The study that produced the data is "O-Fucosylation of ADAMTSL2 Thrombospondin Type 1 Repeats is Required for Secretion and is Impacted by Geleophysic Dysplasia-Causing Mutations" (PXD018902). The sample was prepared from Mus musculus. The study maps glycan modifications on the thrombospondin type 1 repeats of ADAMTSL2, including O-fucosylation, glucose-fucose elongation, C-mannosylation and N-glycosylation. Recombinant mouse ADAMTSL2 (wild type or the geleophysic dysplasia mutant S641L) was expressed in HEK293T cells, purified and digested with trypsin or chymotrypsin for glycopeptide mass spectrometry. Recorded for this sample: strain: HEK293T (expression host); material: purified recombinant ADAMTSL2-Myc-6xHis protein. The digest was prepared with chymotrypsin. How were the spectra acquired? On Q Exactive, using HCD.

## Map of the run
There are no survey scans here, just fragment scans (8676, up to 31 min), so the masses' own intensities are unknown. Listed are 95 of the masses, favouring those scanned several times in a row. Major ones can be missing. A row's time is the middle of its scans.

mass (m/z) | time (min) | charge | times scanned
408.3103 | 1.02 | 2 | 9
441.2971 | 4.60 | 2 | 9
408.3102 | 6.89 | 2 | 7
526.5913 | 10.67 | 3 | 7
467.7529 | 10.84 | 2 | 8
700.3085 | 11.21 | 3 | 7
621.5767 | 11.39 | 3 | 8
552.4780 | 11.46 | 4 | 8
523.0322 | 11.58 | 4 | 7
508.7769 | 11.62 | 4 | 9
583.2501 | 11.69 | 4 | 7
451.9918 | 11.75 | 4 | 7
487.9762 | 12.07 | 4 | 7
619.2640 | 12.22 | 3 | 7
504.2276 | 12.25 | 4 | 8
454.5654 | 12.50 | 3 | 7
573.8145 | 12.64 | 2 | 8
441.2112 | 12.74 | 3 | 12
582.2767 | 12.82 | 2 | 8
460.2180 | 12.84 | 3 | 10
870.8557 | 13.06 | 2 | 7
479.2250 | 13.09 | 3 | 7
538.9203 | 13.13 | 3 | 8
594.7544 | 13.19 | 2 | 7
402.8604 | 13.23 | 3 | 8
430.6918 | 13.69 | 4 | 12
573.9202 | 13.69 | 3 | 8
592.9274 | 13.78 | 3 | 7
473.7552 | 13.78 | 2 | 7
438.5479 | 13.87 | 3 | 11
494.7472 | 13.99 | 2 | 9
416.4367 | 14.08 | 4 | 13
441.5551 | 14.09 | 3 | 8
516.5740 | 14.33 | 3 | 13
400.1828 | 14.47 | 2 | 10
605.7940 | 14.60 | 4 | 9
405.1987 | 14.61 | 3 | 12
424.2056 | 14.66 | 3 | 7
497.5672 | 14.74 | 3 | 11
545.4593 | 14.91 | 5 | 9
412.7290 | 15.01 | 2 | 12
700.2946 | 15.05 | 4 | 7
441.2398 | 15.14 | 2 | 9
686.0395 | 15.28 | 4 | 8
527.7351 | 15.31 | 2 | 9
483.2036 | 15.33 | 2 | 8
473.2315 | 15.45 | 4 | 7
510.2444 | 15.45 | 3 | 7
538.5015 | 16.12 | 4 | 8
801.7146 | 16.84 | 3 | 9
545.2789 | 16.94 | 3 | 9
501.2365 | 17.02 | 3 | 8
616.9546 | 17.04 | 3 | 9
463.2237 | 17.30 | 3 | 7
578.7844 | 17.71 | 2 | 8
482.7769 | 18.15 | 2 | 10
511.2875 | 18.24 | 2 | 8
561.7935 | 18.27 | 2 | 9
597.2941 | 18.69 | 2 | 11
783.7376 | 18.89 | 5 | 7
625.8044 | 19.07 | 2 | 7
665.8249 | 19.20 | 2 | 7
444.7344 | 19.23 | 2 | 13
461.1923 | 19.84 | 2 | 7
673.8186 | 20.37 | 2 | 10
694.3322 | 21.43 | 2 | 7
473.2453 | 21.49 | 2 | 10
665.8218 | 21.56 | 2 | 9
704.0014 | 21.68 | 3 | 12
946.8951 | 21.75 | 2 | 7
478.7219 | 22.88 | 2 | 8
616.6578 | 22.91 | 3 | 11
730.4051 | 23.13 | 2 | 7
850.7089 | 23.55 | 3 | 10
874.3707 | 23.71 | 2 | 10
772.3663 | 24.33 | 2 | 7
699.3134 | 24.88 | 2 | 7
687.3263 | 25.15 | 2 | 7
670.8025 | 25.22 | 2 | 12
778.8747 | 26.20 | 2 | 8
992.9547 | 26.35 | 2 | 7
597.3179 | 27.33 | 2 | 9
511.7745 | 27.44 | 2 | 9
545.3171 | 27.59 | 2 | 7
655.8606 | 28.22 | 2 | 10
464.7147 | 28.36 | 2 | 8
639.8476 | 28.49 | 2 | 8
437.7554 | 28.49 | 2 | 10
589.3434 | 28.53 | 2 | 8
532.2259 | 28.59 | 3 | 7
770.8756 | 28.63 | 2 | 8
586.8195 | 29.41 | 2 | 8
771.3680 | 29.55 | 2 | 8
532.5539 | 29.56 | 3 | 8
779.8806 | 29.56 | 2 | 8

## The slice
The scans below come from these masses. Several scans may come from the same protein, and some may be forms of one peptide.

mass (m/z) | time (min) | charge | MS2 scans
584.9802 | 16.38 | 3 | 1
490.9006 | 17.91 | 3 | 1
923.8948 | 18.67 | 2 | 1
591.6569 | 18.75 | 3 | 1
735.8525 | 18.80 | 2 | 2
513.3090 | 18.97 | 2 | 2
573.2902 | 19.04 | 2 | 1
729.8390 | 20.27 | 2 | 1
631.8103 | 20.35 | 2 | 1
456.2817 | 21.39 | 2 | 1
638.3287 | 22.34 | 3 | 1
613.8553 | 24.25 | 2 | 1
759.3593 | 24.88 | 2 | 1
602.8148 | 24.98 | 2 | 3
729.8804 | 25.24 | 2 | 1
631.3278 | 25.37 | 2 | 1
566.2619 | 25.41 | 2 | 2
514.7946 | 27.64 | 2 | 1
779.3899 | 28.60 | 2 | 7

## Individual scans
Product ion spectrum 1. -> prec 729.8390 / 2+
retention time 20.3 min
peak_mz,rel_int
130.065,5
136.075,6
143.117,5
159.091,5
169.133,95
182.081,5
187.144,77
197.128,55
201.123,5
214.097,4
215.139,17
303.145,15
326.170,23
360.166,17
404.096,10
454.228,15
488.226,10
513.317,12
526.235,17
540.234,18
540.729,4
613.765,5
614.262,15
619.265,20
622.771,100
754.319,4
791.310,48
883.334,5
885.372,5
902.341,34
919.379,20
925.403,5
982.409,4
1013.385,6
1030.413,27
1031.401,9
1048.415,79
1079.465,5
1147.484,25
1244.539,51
Identified fragments:
mz,ion
303.145,y2
360.166,y3
488.226,y4
619.265,y5
791.310,y7
919.379,y8
1048.415,y9
1147.484,y10
1244.539,y11
622.771,y11(2+)
215.139,b2
902.341,y8-NH3
1030.413,y9-H2O
613.765,y11-H2O(2+)
614.262,y11-NH3(2+)
197.128,b2-H2O
187.144,a2
326.170,int PVE
454.228,int PVEQ
First choice: TLPVEQGDMQGHF
Estimated confidence: very high
Source protein: Alpha-2-macroglobulin (A2M, Q7SIH1, Bos taurus), a common contaminant

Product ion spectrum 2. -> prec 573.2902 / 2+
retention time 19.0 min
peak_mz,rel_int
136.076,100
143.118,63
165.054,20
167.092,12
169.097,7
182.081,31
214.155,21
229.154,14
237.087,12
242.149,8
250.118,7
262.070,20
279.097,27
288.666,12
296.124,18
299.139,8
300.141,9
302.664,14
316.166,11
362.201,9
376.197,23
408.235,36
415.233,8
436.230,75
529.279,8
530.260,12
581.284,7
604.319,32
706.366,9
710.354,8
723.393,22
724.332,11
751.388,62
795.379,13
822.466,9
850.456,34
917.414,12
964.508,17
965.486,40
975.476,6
Identified fragments:
mz,ion
182.081,y1
296.124,y2
710.354,y6
975.476,y9
242.149,b2
436.230,b4
604.319,b6
302.664,b6(2+)
751.388,b7
376.197,b7(2+)
850.456,b8
964.508,b9
279.097,y2-NH3
143.118,a1
214.155,a2
408.235,a4
723.393,a7
822.466,a8
169.097,int PA
316.166,int PAF
415.233,int PAFV
529.279,int PAFVN
136.076,Imm-Y
First choice: (+57.02)-IAGHPAFVNY
Estimated confidence: moderate
Alternatives: IAGH(+57.02)PAFVNY - very low
Too few site-determining ions to place the modification firmly.
Source protein: Heterogeneous nuclear ribonucleoprotein L (Hnrnpl, Q8R081)

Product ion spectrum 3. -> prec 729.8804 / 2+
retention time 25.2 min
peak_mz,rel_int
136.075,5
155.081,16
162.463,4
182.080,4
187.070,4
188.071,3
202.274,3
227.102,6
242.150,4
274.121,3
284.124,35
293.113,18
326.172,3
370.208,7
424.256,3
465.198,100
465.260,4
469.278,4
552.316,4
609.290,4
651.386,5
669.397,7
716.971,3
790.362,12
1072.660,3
Identified fragments:
mz,ion
182.080,y1
465.198,y4
790.362,y7
242.150,b2
370.208,b3
469.278,b4
669.397,b6
293.113,y2-H2O
651.386,b6-H2O
155.081,int PG
187.070,int GE
227.102,int PE
284.124,int PGE
326.172,int PEV
609.290,int PEVPGE
136.075,Imm-Y
First choice: LQQVSLPEVPGEY
Estimated confidence: very high
Source protein: Alpha-2-macroglobulin (A2M, Q7SIH1, Bos taurus), a common contaminant

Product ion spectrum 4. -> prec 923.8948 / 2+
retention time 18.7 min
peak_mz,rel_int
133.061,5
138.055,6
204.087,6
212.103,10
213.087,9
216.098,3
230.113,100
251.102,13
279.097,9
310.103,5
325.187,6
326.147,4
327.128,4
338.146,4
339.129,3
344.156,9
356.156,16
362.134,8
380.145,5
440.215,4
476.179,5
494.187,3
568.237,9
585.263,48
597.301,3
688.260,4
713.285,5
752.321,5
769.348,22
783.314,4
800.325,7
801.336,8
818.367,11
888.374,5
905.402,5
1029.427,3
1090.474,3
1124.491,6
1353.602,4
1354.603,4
Identified fragments:
mz,ion
133.061,y1
230.113,y2
344.156,y3
585.263,y6
1029.427,y11
1353.602,y14
279.097,b2
380.145,b3
494.187,b4
818.367,b7
905.402,b8
1090.474,b10
212.103,y2-H2O
213.087,y2-NH3
326.147,y3-H2O
327.128,y3-NH3
568.237,y6-NH3
1124.491,y12-H2O
362.134,b3-H2O
476.179,b4-H2O
688.260,b6-NH3
801.336,b7-NH3
888.374,b8-NH3
251.102,a2
216.098,int TN
325.187,int PNL
356.156,int PGSN
597.301,int PNLSGQ
1354.603,y14 iso1
First choice: DYTNPNLSGQGDPGSNPN
Estimated confidence: very high
Source protein: Heterogeneous nuclear ribonucleoprotein L (Hnrnpl, Q8R081)

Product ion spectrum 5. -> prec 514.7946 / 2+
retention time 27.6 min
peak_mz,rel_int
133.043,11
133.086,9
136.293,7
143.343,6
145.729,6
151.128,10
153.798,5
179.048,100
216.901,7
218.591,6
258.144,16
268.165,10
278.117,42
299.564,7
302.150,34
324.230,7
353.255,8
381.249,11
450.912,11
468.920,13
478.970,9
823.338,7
Identified fragments:
mz,ion
179.048,y1
278.117,y2
258.144,b3
268.165,int IGP
324.230,int PLI
381.249,int LIGP
133.043,Imm-C(cam)
First choice: SGLIGPLIVC(+57.02)
Estimated confidence: high

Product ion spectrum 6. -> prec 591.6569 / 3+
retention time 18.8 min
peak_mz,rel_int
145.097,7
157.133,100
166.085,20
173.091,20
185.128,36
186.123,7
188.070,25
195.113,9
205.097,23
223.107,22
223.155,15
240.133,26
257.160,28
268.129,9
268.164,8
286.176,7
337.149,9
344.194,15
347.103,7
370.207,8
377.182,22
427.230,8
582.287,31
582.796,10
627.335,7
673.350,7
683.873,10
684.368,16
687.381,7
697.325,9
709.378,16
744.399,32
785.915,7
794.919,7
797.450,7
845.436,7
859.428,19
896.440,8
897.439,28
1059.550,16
Identified fragments:
mz,ion
205.097,y1
687.381,y6
344.194,y6(2+)
744.399,y7
859.428,y8
1059.550,y10
794.919,y15(2+)
185.128,b2
286.176,b3
785.915,y15-H2O(2+)
268.164,b3-H2O
797.450,b8-H2O
157.133,a2
145.097,int TA-CO
173.091,int TA
186.123,int GK
257.160,int QK
370.207,int PSGK
First choice: AITATQKTVDGPSGKLW
Estimated confidence: high

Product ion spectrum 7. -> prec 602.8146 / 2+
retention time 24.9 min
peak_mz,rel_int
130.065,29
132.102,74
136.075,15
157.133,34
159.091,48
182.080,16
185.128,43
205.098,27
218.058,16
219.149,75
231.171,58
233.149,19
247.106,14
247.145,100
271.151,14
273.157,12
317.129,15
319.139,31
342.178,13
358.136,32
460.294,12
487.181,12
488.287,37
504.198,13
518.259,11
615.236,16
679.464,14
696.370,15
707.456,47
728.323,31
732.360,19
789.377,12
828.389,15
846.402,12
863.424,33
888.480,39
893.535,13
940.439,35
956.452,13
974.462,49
Identified fragments:
mz,ion
132.102,y1
231.171,y2
247.145,b2
488.287,b5
732.360,b7
789.377,b8
846.402,b9
974.462,b10
828.389,b9-H2O
956.452,b10-H2O
219.149,a2
460.294,a5
342.178,int GGQV
358.136,int DGGQ
First choice: VFLGAEDGGQVL
Estimated confidence: very high
Source protein: Alpha-2-macroglobulin (A2M, Q7SIH1, Bos taurus), a common contaminant

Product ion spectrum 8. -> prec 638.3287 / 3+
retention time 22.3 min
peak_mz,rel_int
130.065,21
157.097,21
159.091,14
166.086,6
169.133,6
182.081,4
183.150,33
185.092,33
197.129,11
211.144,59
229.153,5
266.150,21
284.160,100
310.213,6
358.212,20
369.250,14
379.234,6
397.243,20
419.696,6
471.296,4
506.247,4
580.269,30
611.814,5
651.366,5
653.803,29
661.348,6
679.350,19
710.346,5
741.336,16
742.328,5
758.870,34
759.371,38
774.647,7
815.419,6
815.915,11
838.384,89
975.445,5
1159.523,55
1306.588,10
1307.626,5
Identified fragments:
mz,ion
182.081,y1
741.336,y8
838.384,y9
419.696,y9(2+)
975.445,y10
1159.523,y12
580.269,y12(2+)
1306.588,y13
653.803,y13(2+)
710.346,y14(2+)
758.870,y15(2+)
815.419,y16(2+)
185.092,b2
284.160,b3
397.243,b4
266.150,b3-H2O
379.234,b4-H2O
157.097,a2
369.250,a4
169.133,int PV-CO
183.150,int LP-CO
197.129,int PV
211.144,int LP
310.213,int PVL
358.212,int PLF
471.296,int LPLF
759.371,y15(2+) iso1
815.915,y16(2+) iso1
First choice: SPVLPLFPSHPPGGPHGGY
Estimated confidence: very high
Source protein: Heterogeneous nuclear ribonucleoprotein L (Hnrnpl, G5E924)

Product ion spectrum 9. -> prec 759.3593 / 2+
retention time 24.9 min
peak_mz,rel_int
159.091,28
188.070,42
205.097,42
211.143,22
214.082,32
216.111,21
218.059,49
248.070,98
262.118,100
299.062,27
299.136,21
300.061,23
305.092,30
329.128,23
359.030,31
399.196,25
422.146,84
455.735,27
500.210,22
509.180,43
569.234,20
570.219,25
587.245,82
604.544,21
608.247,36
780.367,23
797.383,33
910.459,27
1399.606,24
Identified fragments:
mz,ion
205.097,y1
262.118,y2
422.146,y3
509.180,y4
608.247,y5
299.136,b3
587.245,b6
797.383,b8
910.459,b9
569.234,b6-H2O
570.219,b6-NH3
780.367,b8-NH3
211.143,int PI
218.059,int C(+57.02)G
248.070,int SC(+57.02)
305.092,int SC(+57.02)G
500.210,int PNSSN
159.091,Imm-W
First choice: SPNSSNPIIVSC(+57.02)GW
Estimated confidence: very high
Source protein: Small ribosomal subunit protein RACK1 (Rack1, P68040)

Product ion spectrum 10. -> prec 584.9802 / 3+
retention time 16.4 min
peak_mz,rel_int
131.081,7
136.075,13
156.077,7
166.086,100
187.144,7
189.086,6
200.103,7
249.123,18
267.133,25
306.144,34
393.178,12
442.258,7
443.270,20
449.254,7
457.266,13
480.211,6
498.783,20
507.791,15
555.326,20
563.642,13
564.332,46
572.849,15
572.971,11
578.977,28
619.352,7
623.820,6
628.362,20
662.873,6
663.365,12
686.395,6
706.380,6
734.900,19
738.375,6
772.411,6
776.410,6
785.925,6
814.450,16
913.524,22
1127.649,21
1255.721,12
Identified fragments:
mz,ion
166.086,y1
267.133,y2
189.086,b2
686.395,b7
814.450,b8
913.524,b9
457.266,b9(2+)
507.791,b10(2+)
1127.649,b11
564.332,b11(2+)
1255.721,b12
628.362,b12(2+)
249.123,y2-H2O
306.144,y3-H2O
393.178,y4-H2O
480.211,y5-H2O
200.103,b4-NH3(2+)
498.783,b10-H2O(2+)
555.326,b11-H2O(2+)
619.352,b12-H2O(2+)
662.873,b13-H2O(2+)
663.365,b13-NH3(2+)
706.380,b14-H2O(2+)
734.900,b15-H2O(2+)
785.925,b16-NH3(2+)
578.977,precursor-H2O(3+)
443.270,int SARK
First choice: TSARKAAQVTIQSSGTF
Estimated confidence: very high
Source protein: Alpha-2-macroglobulin (A2M, Q7SIH1, Bos taurus), a common contaminant

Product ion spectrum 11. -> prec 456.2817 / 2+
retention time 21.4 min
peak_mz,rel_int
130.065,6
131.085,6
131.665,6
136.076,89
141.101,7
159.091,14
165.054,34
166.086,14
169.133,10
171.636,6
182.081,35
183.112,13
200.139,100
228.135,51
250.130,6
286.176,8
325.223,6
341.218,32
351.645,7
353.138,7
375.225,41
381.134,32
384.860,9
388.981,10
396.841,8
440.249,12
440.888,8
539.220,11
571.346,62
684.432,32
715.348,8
Identified fragments:
mz,ion
375.225,y3
571.346,y5
286.176,y5(2+)
684.432,y6
228.135,b2
341.218,b3
200.139,a2
325.223,int PVK
440.249,int PVKD
First choice: NLLPVKDL
Estimated confidence: low
Source protein: Alpha-2-macroglobulin (A2M, Q7SIH1, Bos taurus), a common contaminant, if the peptide is right

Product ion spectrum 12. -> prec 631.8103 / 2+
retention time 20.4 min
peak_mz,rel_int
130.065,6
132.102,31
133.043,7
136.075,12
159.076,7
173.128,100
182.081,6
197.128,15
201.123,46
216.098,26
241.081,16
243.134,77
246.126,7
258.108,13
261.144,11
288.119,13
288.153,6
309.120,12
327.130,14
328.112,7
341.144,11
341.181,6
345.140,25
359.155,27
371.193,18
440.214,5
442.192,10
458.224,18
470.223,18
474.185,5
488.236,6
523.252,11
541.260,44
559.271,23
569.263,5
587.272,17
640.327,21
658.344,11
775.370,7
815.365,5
Identified fragments:
mz,ion
132.102,y1
261.144,y2
775.370,y7
201.123,b2
288.153,b3
488.236,b5
559.271,b6
658.344,b7
243.134,y2-H2O
371.193,y3-H2O
458.224,y4-H2O
587.272,y5-H2O
341.181,b4-H2O
470.223,b5-H2O
541.260,b6-H2O
640.327,b7-H2O
173.128,a2
159.076,int SA
216.098,int SQ
258.108,int QE
288.119,int SAE
327.130,int ESQ-H2O
345.140,int ESQ
359.155,int SAEA
474.185,int ESQE
First choice: TVSAEAVESQEL
Estimated confidence: very high
Source protein: Alpha-2-macroglobulin (A2M, Q7SIH1, Bos taurus), a common contaminant

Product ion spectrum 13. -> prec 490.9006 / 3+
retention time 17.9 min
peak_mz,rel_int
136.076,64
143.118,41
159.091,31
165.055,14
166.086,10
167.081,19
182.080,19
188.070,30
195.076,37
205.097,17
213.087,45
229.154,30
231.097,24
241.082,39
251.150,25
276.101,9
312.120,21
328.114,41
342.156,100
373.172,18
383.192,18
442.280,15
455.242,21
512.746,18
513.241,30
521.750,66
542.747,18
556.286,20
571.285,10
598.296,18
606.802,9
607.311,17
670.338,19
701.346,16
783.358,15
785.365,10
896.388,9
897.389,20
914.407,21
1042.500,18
Identified fragments:
mz,ion
205.097,y1
342.156,y2
455.242,y3
556.286,y4
670.338,y5
785.365,y6
914.407,y7
1042.500,y8
521.750,y8(2+)
571.285,y9(2+)
606.802,y10(2+)
896.388,y7-H2O
512.746,y8-H2O(2+)
513.241,y8-NH3(2+)
598.296,y10-NH3(2+)
241.082,b2-H2O
312.120,b3-H2O
783.358,b7-H2O
897.389,b8-H2O
231.097,a2
251.150,int IH
373.172,int KED
159.091,Imm-W
First choice: EEAVKEDNTIHW
Estimated confidence: very high
Source protein: Alpha-2-macroglobulin (A2M, Q7SIH1, Bos taurus), a common contaminant

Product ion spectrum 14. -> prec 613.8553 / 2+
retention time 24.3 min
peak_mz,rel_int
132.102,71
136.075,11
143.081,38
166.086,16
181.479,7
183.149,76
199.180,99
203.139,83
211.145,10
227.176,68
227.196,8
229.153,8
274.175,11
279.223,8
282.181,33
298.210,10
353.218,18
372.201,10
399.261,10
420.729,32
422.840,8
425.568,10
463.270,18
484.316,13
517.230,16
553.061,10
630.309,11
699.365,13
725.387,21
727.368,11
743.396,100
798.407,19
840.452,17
Identified fragments:
mz,ion
132.102,y1
203.139,y2
274.175,y3
484.316,y5
227.176,b2
298.210,b3
399.261,b4
743.396,b7
840.452,b8
725.387,b7-H2O
199.180,a2
143.081,int AA
183.149,int PI-CO
211.145,int PI
282.181,int PIA
353.218,int PIAA
First choice: LIATSEQPIAAL
Estimated confidence: very high
Source protein: Serine--tRNA ligase, cytoplasmic (Sars1, P26638)

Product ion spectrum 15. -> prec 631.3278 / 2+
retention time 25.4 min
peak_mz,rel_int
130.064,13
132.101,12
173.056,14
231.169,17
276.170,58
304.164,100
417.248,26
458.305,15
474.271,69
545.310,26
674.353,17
Relative to scan 7, this peptide measures about 57.03 Da heavier. The peaks in common include that scan's y1 and y2. Moved by the same mass: that scan's b2 to 304.164, b5 to 545.310.
Identified fragments:
mz,ion
132.101,y1
231.169,y2
304.164,b2
417.248,b3
474.271,b4
545.310,b5
674.353,b6
276.170,a2
173.056,int DG
First choice: (+57.02)-VFLGAEDGGQVL
Estimated confidence: moderate
Source protein: Alpha-2-macroglobulin (A2M, Q7SIH1, Bos taurus), a common contaminant, if the peptide is right

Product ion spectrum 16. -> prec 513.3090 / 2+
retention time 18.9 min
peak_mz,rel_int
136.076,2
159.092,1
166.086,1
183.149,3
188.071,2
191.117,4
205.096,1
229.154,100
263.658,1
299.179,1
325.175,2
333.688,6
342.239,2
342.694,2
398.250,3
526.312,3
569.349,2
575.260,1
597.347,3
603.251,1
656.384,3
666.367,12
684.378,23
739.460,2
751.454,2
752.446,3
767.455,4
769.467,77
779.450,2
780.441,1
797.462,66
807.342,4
Identified fragments:
mz,ion
229.154,y2
342.239,y3
398.250,b4
526.312,b5
263.658,b5(2+)
684.378,b7
342.694,b7(2+)
797.462,b8
666.367,b7-H2O
333.688,b7-H2O(2+)
779.450,b8-H2O
780.441,b8-NH3
656.384,a7
769.467,a8
First choice: GLRAQGTLPL
Estimated confidence: high
Source protein: Isoform TAC of Ectodysplasin-A (Eda, O54693-5)

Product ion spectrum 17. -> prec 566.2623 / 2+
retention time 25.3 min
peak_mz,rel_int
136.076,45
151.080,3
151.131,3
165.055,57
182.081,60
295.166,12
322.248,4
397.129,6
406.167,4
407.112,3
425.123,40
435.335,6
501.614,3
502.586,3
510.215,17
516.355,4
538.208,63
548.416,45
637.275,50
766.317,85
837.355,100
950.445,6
Identified fragments:
mz,ion
182.081,y1
295.166,y2
425.123,b4
538.208,b5
637.275,b6
766.317,b7
837.355,b8
950.445,b9
407.112,b4-H2O
397.129,a4
510.215,a5
136.076,Imm-Y
First choice: C(+39.99)GSHLVEALY
Estimated confidence: moderate
Source protein: Insulin-2 (Ins2, P01326), if the peptide is right

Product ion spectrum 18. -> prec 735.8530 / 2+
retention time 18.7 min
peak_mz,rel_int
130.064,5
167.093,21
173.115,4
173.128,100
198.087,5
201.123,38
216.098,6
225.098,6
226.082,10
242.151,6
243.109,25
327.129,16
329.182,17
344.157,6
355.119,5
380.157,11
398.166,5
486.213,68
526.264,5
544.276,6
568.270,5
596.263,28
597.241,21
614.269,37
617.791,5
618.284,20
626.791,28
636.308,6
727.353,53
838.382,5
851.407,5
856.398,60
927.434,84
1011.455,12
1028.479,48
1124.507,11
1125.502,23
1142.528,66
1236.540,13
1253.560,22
Identified fragments:
mz,ion
486.213,y3
614.269,y4
727.353,y5
856.398,y6
927.434,y7
1028.479,y8
1142.528,y9
201.123,b2
329.182,b3
544.276,b5
596.263,y4-H2O
597.241,y4-NH3
838.382,y6-H2O
1011.455,y8-NH3
1124.507,y9-H2O
1125.502,y9-NH3
1253.560,y10-NH3
626.791,y10-H2O(2+)
526.264,b5-H2O
173.128,a2
198.087,int NT-H2O
216.098,int NT
242.151,int LQ
243.109,int QN
344.157,int QNT
355.119,int H(+57.02)C(+57.02)
First choice: SLQNTAEIQH(+57.02)C(+57.02)L
Estimated confidence: moderate

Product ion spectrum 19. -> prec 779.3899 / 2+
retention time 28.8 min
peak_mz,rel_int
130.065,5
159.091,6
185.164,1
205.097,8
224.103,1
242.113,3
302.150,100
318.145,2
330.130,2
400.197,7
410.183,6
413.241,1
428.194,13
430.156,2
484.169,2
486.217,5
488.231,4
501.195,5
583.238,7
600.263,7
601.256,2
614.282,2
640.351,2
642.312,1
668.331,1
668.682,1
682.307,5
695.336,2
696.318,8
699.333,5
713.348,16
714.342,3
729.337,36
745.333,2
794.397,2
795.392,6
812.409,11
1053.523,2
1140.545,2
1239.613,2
Identified fragments:
mz,ion
205.097,y1
302.150,y2
488.231,y3
642.312,y5
729.337,y6
224.103,int PSG-H2O
242.113,int PSG
428.194,int SGPW
159.091,Imm-W
First choice: VTGDFVLPSGPWPW
Estimated confidence: very low
Source protein: Putative protein MSS51 homolog, mitochondrial (Mss51, Q9D5Z5), if the peptide is right

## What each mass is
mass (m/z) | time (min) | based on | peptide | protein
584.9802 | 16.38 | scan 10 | TSARKAAQVTIQSSGTF | A2M of Bos taurus, a contaminant
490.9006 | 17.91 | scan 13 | EEAVKEDNTIHW | A2M of Bos taurus, a contaminant
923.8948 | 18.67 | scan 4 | DYTNPNLSGQGDPGSNPN | Hnrnpl
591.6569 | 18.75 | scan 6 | AITATQKTVDGPSGKLW | -
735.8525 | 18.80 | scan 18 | SLQNTAEIQH(+57.02)C(+57.02)L (uncertain) | -
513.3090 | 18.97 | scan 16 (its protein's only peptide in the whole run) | GLRAQGTLPL | Eda (rests on one peptide)
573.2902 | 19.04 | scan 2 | (+57.02)-IAGHPAFVNY (site uncertain) | Hnrnpl
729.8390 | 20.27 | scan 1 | TLPVEQGDMQGHF | A2M of Bos taurus, a contaminant
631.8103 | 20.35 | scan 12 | TVSAEAVESQEL | A2M of Bos taurus, a contaminant
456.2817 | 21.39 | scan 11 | NLLPVKDL (uncertain) | A2M of Bos taurus, a contaminant, if the peptide is right
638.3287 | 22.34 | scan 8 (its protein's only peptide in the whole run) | SPVLPLFPSHPPGGPHGGY | Hnrnpl (rests on one peptide)
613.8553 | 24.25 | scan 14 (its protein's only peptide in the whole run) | LIATSEQPIAAL | Sars1 (rests on one peptide)
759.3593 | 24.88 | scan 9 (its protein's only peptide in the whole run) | SPNSSNPIIVSC(+57.02)GW | Rack1 (rests on one peptide)
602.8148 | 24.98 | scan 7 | VFLGAEDGGQVL | A2M of Bos taurus, a contaminant
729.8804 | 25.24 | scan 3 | LQQVSLPEVPGEY | A2M of Bos taurus, a contaminant
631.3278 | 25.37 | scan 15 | (+57.02)-VFLGAEDGGQVL (uncertain) | A2M of Bos taurus, a contaminant, if the peptide is right
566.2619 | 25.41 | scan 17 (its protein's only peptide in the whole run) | C(+39.99)GSHLVEALY (uncertain) | Ins2, if the peptide is right (rests on one peptide)
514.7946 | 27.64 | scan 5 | SGLIGPLIVC(+57.02) | -
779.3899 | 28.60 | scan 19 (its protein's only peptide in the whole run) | VTGDFVLPSGPWPW (only a guess) | Mss51, if the peptide is right (rests on one peptide)

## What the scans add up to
- Scans 1, 3, 7, 10, 12 and 13: 6 peptides of Alpha-2-macroglobulin (A2M, Q7SIH1, Bos taurus), a common contaminant. These scans cover residues 512-524, 872-883, 928-939, 1209-1220, 1307-1323 and 1337-1349 of its 1510 residues. Scans 11 and 15 may belong here too.
- Scans 2 and 4: 2 peptides of Heterogeneous nuclear ribonucleoprotein L (Hnrnpl, Q8R081). These scans cover residues 161-170 and 281-298 of its 586 residues.